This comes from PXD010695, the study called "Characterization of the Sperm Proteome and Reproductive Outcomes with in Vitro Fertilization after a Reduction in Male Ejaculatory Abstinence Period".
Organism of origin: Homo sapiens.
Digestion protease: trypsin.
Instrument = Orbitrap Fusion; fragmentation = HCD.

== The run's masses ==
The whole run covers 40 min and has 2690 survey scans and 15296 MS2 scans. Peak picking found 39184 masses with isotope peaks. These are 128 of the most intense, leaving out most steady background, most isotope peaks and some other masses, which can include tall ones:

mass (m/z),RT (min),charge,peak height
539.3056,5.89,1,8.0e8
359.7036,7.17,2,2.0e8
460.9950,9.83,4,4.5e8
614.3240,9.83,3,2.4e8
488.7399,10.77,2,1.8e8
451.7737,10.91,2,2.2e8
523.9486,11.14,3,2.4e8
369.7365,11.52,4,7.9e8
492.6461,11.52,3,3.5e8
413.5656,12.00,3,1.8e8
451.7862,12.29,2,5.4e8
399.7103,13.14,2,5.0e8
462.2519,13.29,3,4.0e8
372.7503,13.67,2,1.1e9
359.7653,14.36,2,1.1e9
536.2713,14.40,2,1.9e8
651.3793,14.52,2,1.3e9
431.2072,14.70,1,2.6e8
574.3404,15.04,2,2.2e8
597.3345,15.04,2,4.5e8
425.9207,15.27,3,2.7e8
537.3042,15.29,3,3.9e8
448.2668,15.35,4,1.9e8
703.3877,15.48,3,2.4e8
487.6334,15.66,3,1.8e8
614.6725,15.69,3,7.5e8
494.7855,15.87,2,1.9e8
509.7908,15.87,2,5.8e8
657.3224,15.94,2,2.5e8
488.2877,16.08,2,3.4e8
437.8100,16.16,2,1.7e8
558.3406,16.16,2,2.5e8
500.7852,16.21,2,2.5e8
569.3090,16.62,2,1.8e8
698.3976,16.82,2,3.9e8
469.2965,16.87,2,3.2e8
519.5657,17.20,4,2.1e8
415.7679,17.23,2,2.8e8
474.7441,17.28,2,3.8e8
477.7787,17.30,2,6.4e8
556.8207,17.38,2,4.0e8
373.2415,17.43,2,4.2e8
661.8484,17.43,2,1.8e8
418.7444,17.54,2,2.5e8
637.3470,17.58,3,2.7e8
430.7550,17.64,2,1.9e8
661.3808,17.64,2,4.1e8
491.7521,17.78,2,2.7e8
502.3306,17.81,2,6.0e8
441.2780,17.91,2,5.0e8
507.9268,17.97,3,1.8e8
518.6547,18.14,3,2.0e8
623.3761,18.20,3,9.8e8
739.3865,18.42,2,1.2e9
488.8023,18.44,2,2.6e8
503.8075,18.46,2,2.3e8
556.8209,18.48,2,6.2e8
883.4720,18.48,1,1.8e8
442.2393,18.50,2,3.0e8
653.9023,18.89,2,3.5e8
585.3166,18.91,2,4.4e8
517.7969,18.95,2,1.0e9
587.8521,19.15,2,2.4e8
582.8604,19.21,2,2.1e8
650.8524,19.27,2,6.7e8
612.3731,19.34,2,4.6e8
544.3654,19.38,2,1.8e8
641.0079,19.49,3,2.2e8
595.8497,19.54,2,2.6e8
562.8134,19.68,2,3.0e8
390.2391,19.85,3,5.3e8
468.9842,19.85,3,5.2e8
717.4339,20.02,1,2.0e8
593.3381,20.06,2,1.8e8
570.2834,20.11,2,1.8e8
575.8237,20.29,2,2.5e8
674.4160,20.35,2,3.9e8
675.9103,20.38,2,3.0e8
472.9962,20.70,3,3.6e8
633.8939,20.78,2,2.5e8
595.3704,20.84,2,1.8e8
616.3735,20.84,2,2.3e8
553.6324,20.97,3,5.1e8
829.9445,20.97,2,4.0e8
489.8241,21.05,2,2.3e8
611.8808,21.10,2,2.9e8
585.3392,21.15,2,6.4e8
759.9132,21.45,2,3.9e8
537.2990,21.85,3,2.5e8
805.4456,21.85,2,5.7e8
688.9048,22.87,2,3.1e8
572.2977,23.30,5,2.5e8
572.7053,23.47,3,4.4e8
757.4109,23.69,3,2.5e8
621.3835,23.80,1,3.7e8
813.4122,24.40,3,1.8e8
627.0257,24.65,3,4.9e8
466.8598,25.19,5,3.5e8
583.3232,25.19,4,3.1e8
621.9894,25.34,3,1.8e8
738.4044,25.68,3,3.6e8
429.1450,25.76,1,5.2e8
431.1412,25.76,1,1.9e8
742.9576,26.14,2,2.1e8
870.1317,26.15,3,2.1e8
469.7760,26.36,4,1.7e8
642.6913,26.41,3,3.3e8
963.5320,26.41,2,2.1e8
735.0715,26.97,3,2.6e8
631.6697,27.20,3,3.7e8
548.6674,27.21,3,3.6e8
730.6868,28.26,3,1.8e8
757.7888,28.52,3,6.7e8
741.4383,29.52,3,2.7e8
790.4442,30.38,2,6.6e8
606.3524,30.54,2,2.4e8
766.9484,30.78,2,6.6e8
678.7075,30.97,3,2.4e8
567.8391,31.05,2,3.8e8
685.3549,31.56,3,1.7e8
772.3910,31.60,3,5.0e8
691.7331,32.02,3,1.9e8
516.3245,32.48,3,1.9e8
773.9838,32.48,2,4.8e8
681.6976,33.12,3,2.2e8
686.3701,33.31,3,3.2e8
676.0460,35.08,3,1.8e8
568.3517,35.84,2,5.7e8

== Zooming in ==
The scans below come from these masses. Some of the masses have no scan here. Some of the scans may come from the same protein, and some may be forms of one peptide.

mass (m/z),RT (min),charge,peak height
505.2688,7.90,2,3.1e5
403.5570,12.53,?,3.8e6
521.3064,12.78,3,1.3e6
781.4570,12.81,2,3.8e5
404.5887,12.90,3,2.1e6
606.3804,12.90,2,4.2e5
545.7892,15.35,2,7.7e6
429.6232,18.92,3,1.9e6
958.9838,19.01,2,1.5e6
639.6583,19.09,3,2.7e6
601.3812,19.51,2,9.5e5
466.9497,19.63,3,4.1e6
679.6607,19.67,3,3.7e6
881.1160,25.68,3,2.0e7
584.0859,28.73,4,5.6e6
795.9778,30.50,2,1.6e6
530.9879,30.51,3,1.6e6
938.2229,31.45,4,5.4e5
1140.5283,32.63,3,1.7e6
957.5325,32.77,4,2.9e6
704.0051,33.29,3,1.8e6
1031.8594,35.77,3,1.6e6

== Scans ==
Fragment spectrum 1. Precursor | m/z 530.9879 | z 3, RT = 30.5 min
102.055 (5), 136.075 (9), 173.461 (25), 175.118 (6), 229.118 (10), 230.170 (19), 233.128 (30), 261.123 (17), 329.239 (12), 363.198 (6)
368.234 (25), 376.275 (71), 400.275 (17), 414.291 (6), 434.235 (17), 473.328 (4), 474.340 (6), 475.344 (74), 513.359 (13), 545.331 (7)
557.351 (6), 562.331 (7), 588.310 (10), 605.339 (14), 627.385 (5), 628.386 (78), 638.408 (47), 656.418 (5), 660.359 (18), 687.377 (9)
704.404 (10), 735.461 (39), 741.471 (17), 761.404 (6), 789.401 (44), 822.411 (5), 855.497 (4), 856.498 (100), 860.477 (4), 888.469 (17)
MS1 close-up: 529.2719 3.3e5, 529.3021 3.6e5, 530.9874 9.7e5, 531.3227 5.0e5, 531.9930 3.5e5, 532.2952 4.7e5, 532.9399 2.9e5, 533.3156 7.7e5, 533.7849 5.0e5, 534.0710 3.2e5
ID: [TMT6plex]-VALDLDPYVK[TMT6plex] 99%
Source protein: SNARE-associated protein Snapin (SNAPIN, O95295)
Identified fragments: immonium Y = 136.075 | internal LD = 229.118 | whole tag = 230.170 | internal PY-CO = 233.128 | internal PY = 261.123 | b1+ = 329.239 | y4++ = 368.234 | y1+ = 376.275 | b2+ = 400.275 | y2+ = 475.344 | b3+ = 513.359 | b4+ = 628.386 | y3+ = 638.408 | y4+ = 735.461 | b5+ = 741.471 | b6+ = 856.498

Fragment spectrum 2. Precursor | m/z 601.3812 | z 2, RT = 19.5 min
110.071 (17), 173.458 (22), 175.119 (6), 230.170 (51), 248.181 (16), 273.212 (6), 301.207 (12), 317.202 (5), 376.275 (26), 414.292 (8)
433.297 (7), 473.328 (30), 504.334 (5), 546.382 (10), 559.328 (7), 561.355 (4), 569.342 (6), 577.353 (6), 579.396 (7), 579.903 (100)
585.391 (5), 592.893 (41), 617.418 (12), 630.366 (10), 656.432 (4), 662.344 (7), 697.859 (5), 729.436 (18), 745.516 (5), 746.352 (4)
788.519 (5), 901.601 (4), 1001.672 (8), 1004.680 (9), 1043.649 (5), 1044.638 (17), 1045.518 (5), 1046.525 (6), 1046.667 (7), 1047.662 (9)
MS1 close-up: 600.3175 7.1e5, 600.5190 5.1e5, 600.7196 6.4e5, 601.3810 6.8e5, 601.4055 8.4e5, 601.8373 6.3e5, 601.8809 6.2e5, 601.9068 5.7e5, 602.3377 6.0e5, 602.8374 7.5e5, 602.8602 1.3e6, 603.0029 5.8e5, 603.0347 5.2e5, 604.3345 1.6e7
ID: [TMT6plex]-SLEAVPK[TMT6plex] 99%
Source protein: TBC1 domain family member 2A (TBC1D2, Q9BYX2)
Identified fragments: whole tag = 230.170 | b1+ = 317.202 | y1+ = 376.275 | y2+ = 473.328 | b3+ = 559.328 | b4+ = 630.366 | b5+ = 729.436

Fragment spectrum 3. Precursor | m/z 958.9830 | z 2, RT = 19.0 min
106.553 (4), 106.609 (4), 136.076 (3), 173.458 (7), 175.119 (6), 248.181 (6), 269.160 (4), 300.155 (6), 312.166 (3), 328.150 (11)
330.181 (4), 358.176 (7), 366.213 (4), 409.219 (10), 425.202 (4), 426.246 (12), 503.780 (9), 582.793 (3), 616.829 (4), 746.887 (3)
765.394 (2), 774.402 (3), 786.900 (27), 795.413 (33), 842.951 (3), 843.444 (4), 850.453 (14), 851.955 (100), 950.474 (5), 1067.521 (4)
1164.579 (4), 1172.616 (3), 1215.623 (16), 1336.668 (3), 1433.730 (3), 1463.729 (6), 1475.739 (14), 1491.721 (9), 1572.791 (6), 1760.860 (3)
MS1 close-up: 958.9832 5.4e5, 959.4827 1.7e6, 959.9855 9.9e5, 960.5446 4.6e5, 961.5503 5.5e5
ID: [Acetyl]-GDLPPYPERPAQQPPGR 99%
Source protein: Radial spoke head protein 6 homolog A (RSPH6A, Q9H0K4)
Identified fragments: immonium Y = 136.076 | y1+ = 175.119 | a3+ = 300.155 | y3-NH3+ = 312.166 | b3+ = 328.150 | internal PPY = 358.176 | y4-NH3+ = 409.219 | b4+ = 425.202 | y4+ = 426.246 | y9++ = 503.780 | b10++ = 582.793 | y11++ = 616.829 | y13++ = 746.887 | y14-NH3++ = 786.900 | y14++ = 795.413 | y15-H2O++ = 842.951 | y15-NH3++ = 843.444 | y8+ = 850.453 | y15++ = 851.955 | precursor-NH3++ = 950.474 | b9+ = 1067.521 | b10+ = 1164.579 | y11-NH3+ = 1215.623 | a13+ = 1463.729 | y13-NH3+ = 1475.739 | b13+ = 1491.721 | y14-NH3+ = 1572.791

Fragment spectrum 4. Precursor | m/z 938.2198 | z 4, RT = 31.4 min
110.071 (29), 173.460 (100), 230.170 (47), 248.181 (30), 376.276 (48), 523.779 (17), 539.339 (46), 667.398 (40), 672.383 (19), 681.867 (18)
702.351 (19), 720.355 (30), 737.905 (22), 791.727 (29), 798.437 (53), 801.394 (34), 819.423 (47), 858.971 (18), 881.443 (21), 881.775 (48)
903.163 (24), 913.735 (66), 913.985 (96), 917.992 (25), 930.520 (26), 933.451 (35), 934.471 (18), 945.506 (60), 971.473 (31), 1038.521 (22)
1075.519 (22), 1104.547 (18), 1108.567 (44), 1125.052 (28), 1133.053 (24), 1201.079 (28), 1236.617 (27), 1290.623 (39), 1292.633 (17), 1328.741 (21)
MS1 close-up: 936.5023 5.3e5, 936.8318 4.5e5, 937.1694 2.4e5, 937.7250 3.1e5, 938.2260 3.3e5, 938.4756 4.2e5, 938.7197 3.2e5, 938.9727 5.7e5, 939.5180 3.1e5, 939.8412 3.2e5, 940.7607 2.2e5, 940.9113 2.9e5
ID: [TMT6plex]-QC[Carbamidomethyl]TTVNLEDLVVAHHEMGHIQYFMQYK[TMT6plex] 99%
Source protein: Angiotensin-converting enzyme (ACE, P12821)
Identified fragments: immonium H = 110.071 | whole tag = 230.170 | y1+ = 376.276 | y2+ = 539.339 | y3+ = 667.398 | b4-H2O+ = 702.351 | b4+ = 720.355 | y4+ = 798.437 | b5+ = 819.423 | b21+++ = 881.443 | b21+++ M+1 = 881.775 | y5+ = 945.506 | b16++ = 1038.521 | y6+ = 1108.567 | b19++ = 1201.079 | y7+ = 1236.617 | b9+ = 1290.623

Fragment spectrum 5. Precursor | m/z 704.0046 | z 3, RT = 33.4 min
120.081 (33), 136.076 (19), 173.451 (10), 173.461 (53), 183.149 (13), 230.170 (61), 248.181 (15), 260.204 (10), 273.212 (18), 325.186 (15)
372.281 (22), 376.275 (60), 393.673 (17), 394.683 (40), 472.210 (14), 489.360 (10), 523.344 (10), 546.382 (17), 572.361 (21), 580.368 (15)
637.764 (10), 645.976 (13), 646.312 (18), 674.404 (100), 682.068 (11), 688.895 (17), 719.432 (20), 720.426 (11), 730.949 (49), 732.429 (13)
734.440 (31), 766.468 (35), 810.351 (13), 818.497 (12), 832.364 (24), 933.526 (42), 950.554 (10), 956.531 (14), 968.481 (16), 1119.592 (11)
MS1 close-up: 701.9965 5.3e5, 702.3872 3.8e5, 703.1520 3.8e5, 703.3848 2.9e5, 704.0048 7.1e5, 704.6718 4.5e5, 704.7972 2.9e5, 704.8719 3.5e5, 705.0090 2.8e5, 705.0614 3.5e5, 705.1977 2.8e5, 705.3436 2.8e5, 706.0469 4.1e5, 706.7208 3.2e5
ID: unidentified

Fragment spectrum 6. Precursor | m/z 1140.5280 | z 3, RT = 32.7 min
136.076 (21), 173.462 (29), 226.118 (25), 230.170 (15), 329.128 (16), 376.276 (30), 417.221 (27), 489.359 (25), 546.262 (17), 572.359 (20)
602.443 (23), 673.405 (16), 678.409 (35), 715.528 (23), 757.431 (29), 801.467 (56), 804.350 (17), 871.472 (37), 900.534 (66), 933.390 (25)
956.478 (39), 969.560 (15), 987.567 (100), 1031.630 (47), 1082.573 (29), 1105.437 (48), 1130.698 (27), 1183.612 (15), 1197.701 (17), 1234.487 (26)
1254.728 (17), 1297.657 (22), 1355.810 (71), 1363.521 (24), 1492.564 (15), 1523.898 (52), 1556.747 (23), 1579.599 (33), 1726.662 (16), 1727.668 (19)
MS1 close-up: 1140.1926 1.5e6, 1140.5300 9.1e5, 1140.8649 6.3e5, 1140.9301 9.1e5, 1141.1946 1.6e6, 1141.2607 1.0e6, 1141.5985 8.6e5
ID: [TMT6plex]-ISAATQVSPLGFYQFSEEEGDEEEEGGAGR with an M+1 precursor 90%; else [TMT6plex]-ISAATQVSPLGFYQ[Deamidated]FSEEEGDEEEEGGAGR 5%
The extra dalton could be deamidation or an isotope peak.
Source protein: Radial spoke head protein 6 homolog A (RSPH6A, Q9H0K4)
Identified fragments for the first candidate: immonium Y = 136.076 | whole tag = 230.170 | y5+ = 417.221 | y6+ = 546.262 | b4+ = 572.359 | b5+ = 673.405 | b6+ = 801.467 | y8+ = 804.350 | b7+ = 900.534 | y9+ = 933.390 | b8-H2O+ = 969.560 | b8+ = 987.567 | y11+ = 1105.437 | b10+ = 1197.701 | y12+ = 1234.487 | b11+ = 1254.728 | y13+ = 1363.521 | y14+ = 1492.564 | y15+ = 1579.599 | y16+ = 1726.662 | y16+ M+1 = 1727.668

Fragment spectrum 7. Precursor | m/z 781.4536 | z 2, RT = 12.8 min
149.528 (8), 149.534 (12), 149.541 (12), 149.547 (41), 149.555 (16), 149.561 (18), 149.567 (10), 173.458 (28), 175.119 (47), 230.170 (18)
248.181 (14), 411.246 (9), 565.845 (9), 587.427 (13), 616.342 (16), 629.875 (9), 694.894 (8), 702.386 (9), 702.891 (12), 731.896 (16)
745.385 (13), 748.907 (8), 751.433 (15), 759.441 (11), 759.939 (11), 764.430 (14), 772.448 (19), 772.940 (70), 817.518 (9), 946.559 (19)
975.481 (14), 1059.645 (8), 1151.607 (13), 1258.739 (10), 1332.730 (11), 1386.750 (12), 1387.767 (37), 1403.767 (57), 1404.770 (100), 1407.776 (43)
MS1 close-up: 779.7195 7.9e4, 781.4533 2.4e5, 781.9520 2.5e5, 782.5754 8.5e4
ID: [TMT6plex]-K[TMT6plex]TEEIAQER 99%
Source protein: Kinesin-like protein KIF13B (KIF13B, Q9NQT8) (or a close relative)
Identified fragments: y1+ = 175.119 | whole tag = 230.170 | b6++ = 565.845 | b1+ = 587.427 | y5+ = 616.342 | b7++ = 629.875 | y6+ = 745.385 | precursor-H2O++ = 772.448 | precursor-NH3++ = 772.940 | b3+ = 817.518 | b4+ = 946.559 | y8+ = 975.481 | b5+ = 1059.645 | b7+ = 1258.739

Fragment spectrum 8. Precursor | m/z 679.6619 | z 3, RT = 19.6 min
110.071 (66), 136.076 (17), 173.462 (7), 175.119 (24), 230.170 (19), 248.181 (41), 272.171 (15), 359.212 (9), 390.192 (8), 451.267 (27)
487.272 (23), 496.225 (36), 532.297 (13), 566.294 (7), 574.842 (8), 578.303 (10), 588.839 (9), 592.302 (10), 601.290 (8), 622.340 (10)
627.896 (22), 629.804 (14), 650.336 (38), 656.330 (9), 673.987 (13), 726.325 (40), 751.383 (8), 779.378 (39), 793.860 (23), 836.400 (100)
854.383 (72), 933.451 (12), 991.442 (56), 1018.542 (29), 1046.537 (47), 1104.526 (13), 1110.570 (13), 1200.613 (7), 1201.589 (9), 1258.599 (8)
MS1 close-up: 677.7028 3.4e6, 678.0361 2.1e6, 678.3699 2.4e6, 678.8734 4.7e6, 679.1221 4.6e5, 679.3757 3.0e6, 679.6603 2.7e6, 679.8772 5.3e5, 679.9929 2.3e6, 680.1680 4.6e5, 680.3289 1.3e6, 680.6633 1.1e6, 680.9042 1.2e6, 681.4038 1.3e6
ID: [TMT6plex]-EAGYEGPLHQC[Carbamidomethyl]DIYR 99%
Source protein: Angiotensin-converting enzyme (ACE, P12821)
Identified fragments: immonium H = 110.071 | immonium Y = 136.076 | y1+ = 175.119 | whole tag = 230.170 | b1+ = 359.212 | y3+ = 451.267 | b3+ = 487.272 | y7++ = 496.225 | y4+ = 566.294 | b9++ = 592.302 | y9++ = 601.290 | a4+ = 622.340 | y10++ = 629.804 | b4+ = 650.336 | b10++ = 656.330 | precursor-NH3+++ = 673.987 | y5+ = 726.325 | a5+ = 751.383 | b5+ = 779.378 | b12++ = 793.860 | b6+ = 836.400 | y6+ = 854.383 | b7+ = 933.451 | y7+ = 991.442 | a8+ = 1018.542 | b8+ = 1046.537 | y8+ = 1104.526 | y9+ = 1201.589 | y10+ = 1258.599

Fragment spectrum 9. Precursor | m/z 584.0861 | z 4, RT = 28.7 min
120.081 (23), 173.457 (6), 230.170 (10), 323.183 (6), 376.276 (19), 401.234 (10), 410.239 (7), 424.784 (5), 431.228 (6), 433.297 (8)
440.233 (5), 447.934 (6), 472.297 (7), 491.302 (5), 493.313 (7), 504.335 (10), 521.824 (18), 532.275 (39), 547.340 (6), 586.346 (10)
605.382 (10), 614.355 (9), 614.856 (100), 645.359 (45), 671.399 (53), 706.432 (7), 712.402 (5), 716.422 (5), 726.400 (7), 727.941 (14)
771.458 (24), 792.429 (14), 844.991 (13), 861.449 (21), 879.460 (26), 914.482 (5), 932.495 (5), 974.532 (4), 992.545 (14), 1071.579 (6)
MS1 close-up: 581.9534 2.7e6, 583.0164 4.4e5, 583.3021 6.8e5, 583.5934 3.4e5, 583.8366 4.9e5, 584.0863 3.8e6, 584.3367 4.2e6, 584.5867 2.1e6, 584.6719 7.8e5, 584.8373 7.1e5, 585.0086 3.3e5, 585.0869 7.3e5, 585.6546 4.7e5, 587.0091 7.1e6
ID: [TMT6plex]-GNMLFSLIGEGHK[TMT6plex]DK[TMT6plex] 99%
Source protein: NHL repeat-containing protein 2 (NHLRC2, Q8NBF2)
Identified fragments: immonium F = 120.081 | whole tag = 230.170 | y1+ = 376.276 | b2+ = 401.234 | y7+++ = 410.239 | y3++ = 424.784 | y8+++ = 447.934 | y2+ = 491.302 | y4++ = 493.313 | y5++ = 521.824 | b3+ = 532.275 | y6++ = 586.346 | y7++ = 614.856 | b4+ = 645.359 | y8++ = 671.399 | y9++ = 727.941 | y10++ = 771.458 | b5+ = 792.429 | y11++ = 844.991 | b6-H2O+ = 861.449 | b6+ = 879.460 | b7-H2O+ = 974.532 | b7+ = 992.545

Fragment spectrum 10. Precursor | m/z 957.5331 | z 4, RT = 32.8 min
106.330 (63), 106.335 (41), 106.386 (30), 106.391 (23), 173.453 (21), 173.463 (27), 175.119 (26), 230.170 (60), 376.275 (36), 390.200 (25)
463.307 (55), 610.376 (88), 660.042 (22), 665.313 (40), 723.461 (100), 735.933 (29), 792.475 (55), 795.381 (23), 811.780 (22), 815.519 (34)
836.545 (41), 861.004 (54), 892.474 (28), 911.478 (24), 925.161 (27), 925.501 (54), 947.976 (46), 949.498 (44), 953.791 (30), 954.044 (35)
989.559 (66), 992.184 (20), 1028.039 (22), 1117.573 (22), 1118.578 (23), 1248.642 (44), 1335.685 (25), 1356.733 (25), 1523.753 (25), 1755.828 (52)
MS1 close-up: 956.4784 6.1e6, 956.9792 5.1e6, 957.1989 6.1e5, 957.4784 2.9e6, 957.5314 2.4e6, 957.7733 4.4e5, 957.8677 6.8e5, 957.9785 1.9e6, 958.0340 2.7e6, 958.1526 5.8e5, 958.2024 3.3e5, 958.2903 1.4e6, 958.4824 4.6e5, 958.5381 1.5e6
ID: [TMT6plex]-VVEK[TMT6plex]DNDVLLHWAPVEEAGDSTQILFSK[TMT6plex] 90%
Source protein: TBC1 domain family member 17 (TBC1D17, Q9HA65)
Identified fragments: whole tag = 230.170 | y1+ = 376.275 | y2+ = 463.307 | y3+ = 610.376 | b13+++ = 660.042 | y4+ = 723.461 | b9++ = 735.933 | b10++ = 792.475 | y5+ = 836.545 | b11++ = 861.004 | b20+++ = 892.474 | b12++ = 954.044 | b13++ = 989.559

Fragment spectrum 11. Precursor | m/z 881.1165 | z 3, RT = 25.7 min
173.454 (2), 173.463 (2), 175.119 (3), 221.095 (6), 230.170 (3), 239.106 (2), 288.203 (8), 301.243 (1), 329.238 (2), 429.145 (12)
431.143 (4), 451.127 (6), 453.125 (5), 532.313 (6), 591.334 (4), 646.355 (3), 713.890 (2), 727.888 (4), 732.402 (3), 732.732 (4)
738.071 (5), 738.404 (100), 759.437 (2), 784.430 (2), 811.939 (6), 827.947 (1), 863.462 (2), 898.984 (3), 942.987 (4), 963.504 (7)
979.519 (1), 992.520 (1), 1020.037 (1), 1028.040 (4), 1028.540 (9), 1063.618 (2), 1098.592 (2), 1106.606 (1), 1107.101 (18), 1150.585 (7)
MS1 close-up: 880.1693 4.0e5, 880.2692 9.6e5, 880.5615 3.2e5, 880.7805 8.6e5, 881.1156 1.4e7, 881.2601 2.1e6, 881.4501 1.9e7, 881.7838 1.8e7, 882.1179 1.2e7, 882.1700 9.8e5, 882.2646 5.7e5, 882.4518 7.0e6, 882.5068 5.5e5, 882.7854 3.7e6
ID: unassigned

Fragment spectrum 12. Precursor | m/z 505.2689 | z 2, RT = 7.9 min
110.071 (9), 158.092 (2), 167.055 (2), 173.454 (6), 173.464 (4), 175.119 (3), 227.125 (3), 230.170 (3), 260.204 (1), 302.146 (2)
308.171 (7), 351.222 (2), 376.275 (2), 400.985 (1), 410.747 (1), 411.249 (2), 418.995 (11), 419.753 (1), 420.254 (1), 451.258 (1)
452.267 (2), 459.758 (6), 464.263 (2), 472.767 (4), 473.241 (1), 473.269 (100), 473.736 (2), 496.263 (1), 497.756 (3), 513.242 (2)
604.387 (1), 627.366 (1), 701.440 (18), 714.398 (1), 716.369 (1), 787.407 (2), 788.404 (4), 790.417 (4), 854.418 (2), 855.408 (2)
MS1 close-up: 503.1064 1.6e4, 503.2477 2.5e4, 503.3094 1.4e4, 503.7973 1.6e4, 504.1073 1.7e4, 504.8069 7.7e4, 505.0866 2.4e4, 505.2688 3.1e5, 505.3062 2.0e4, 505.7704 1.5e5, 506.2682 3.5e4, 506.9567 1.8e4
ID: [TMT6plex]-GAM[Oxidation]SVSGR 60%
Source protein: Laminin subunit alpha-5 (LAMA5, O15230), if the peptide is right
Identified fragments: y1-NH3+ = 158.092 | y1+ = 175.119 | whole tag = 230.170 | y3-NH3+ = 302.146 | precursor-CH4SO++ = 473.269 | precursor-H2O++ = 496.263 | b5-CH4SO+ = 627.366 | b6-CH4SO+ = 714.398

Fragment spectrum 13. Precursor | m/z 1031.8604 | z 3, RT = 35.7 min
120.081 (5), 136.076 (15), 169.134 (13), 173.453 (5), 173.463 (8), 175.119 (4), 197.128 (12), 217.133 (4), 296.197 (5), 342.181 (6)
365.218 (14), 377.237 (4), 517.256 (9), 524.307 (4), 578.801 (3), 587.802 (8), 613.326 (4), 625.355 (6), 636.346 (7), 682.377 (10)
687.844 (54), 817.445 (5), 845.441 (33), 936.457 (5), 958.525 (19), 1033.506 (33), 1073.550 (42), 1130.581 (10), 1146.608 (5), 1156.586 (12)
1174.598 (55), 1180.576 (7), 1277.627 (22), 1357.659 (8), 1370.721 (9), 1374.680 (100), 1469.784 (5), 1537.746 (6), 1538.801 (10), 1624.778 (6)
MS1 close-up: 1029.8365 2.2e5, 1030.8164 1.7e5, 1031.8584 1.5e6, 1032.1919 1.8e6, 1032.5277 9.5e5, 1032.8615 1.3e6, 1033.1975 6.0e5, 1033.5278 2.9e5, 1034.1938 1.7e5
ID: [TMT6plex]-FFTGYLDTPVVSYPPFPGNEANYLR 99%
Source protein: Radial spoke head protein 6 homolog A (RSPH6A, Q9H0K4)
Identified fragments: immonium F = 120.081 | immonium Y = 136.076 | internal PV-CO = 169.134 | y1+ = 175.119 | internal PV = 197.128 | internal PVV = 296.197 | internal PPF = 342.181 | b1+ = 377.237 | y9++ = 517.256 | b2+ = 524.307 | b3+ = 625.355 | y5+ = 636.346 | b4+ = 682.377 | y12++ = 687.844 | a5+ = 817.445 | b5+ = 845.441 | y8+ = 936.457 | b6+ = 958.525 | y9+ = 1033.506 | b7+ = 1073.550 | a8+ = 1146.608 | b8-H2O+ = 1156.586 | b8+ = 1174.598 | y10+ = 1180.576 | y11+ = 1277.627 | y12-NH3+ = 1357.659 | b10+ = 1370.721 | y12+ = 1374.680 | b11+ = 1469.784 | y13+ = 1537.746 | b12-H2O+ = 1538.801 | y14+ = 1624.778

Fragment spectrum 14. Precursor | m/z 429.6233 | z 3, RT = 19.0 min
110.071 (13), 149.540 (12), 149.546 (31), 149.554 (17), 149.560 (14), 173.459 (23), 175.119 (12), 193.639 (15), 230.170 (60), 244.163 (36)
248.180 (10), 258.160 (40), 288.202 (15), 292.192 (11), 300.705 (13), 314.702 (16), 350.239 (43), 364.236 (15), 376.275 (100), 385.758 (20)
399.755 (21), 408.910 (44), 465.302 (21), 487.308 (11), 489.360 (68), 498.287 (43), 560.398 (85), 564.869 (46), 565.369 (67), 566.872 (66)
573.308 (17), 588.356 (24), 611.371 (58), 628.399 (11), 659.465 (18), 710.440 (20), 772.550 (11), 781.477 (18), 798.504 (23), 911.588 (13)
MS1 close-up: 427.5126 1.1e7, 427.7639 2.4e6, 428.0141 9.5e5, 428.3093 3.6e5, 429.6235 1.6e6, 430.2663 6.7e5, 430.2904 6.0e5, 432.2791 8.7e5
ID: [TMT6plex]-REIVALK[TMT6plex] 60%; else [TMT6plex]-RELVAIK[TMT6plex] 40%
These differ only by I and L, which have the same mass.
Source protein: Olfactomedin-4 (OLFM4, Q6UX06) (or a close relative)
Identified fragments for the first candidate: b1++ = 193.639 | whole tag = 230.170 | b2++ = 258.160 | b3++ = 314.702 | b4++ = 364.236 | y1+ = 376.275 | b5++ = 399.755 | y2+ = 489.360 | b2-NH3+ = 498.287 | y3+ = 560.398 | b3-NH3+ = 611.371 | b3+ = 628.399 | y4+ = 659.465 | b4-NH3+ = 710.440 | y5+ = 772.550 | b5-NH3+ = 781.477 | b5+ = 798.504 | b6+ = 911.588

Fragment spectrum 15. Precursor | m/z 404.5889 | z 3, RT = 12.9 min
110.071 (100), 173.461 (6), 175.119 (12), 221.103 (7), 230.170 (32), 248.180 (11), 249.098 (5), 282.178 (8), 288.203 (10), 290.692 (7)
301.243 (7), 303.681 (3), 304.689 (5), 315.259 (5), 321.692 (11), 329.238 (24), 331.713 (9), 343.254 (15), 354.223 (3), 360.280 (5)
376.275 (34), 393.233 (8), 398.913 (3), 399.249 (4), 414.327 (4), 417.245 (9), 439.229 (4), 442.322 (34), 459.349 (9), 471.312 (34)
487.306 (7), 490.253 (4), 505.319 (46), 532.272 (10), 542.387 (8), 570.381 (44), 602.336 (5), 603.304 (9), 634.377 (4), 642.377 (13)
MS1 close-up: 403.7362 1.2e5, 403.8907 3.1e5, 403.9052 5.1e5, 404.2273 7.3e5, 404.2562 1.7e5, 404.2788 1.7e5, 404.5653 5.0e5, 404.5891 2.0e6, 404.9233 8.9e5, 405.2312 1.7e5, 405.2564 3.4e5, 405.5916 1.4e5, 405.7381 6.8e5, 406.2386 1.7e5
ID: [TMT6plex]-LVAGHEK[TMT6plex] 95%
Source protein: Frizzled-8 (FZD8, Q9H461)
Identified fragments: immonium H = 110.071 | whole tag = 230.170 | a1+ = 315.259 | y3++ = 321.692 | b1+ = 343.254 | b5++ = 354.223 | y1+ = 376.275 | precursor-NH3+++ = 398.913 | precursor-NH3+++ M+1 = 399.249 | a2+ = 414.327 | b2+ = 442.322 | y2-H2O+ = 487.306 | y2+ = 505.319 | a4+ = 542.387 | b4+ = 570.381 | y3+ = 642.377

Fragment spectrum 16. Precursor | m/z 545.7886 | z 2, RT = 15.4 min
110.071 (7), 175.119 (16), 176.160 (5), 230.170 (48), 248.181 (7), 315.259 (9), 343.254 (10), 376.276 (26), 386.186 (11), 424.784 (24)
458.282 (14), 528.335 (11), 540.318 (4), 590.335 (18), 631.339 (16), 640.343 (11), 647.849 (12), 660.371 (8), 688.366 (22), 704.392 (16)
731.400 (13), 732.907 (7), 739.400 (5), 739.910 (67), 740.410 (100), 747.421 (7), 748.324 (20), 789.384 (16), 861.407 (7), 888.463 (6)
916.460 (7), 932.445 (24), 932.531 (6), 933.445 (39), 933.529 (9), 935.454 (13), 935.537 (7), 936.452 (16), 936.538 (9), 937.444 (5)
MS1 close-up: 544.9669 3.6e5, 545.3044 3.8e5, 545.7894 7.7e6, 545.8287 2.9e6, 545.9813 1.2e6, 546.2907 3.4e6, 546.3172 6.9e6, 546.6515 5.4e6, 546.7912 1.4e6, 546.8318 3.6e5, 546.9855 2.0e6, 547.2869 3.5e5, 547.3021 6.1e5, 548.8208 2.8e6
ID: [TMT6plex]-IGQC[Carbamidomethyl]PMR 98%
Source protein: Lambda-crystallin homolog (CRYL1, Q9Y2S2)
Identified fragments: y1+ = 175.119 | whole tag = 230.170 | a1+ = 315.259 | b1+ = 343.254 | y3-NH3+ = 386.186 | b3+ = 528.335 | a4+ = 660.371 | b4+ = 688.366 | y6+ = 748.324 | a6+ = 888.463 | b6+ = 916.460

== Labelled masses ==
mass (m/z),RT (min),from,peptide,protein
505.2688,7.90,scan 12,[TMT6plex]-GAM[Oxidation]SVSGR (uncertain),"LAMA5, if the peptide is right"
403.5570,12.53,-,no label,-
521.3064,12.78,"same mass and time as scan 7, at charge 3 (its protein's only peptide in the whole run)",[TMT6plex]-K[TMT6plex]TEEIAQER,KIF13B (or a close relative) (rests on one peptide)
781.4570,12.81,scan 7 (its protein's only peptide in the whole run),[TMT6plex]-K[TMT6plex]TEEIAQER,KIF13B (or a close relative) (rests on one peptide)
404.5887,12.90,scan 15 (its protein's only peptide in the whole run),[TMT6plex]-LVAGHEK[TMT6plex],FZD8 (rests on one peptide)
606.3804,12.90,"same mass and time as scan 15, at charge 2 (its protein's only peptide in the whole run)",[TMT6plex]-LVAGHEK[TMT6plex],FZD8 (rests on one peptide)
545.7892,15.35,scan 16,[TMT6plex]-IGQC[Carbamidomethyl]PMR,CRYL1
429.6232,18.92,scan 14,[TMT6plex]-REIVALK[TMT6plex] (I or L uncertain),OLFM4 (or a close relative)
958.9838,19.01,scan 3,[Acetyl]-GDLPPYPERPAQQPPGR,RSPH6A
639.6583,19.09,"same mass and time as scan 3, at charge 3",[Acetyl]-GDLPPYPERPAQQPPGR,RSPH6A
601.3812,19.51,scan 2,[TMT6plex]-SLEAVPK[TMT6plex],TBC1D2
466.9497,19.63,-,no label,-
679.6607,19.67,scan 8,[TMT6plex]-EAGYEGPLHQC[Carbamidomethyl]DIYR,ACE
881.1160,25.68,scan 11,no label,-
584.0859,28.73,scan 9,[TMT6plex]-GNMLFSLIGEGHK[TMT6plex]DK[TMT6plex],NHLRC2
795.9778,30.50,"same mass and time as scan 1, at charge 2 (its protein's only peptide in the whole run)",[TMT6plex]-VALDLDPYVK[TMT6plex],SNAPIN (rests on one peptide)
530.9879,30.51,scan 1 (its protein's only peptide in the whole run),[TMT6plex]-VALDLDPYVK[TMT6plex],SNAPIN (rests on one peptide)
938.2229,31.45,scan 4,[TMT6plex]-QC[Carbamidomethyl]TTVNLEDLVVAHHEMGHIQYFMQYK[TMT6plex],ACE
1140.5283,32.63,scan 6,[TMT6plex]-ISAATQVSPLGFYQFSEEEGDEEEEGGAGR with an M+1 precursor,RSPH6A
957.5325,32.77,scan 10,[TMT6plex]-VVEK[TMT6plex]DNDVLLHWAPVEEAGDSTQILFSK[TMT6plex],TBC1D17
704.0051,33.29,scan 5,no label,-
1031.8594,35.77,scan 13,[TMT6plex]-FFTGYLDTPVVSYPPFPGNEANYLR,RSPH6A

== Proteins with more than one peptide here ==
- Scans 3, 6 and 13: 3 peptides of Radial spoke head protein 6 homolog A (RSPH6A, Q9H0K4). These scans cover residues 2-18, 458-482 and 488-517 of its 717 residues.
- Scans 4 and 8: 2 peptides of Angiotensin-converting enzyme (ACE, P12821). These scans cover residues 547-561 and 974-1000 of its 1306 residues.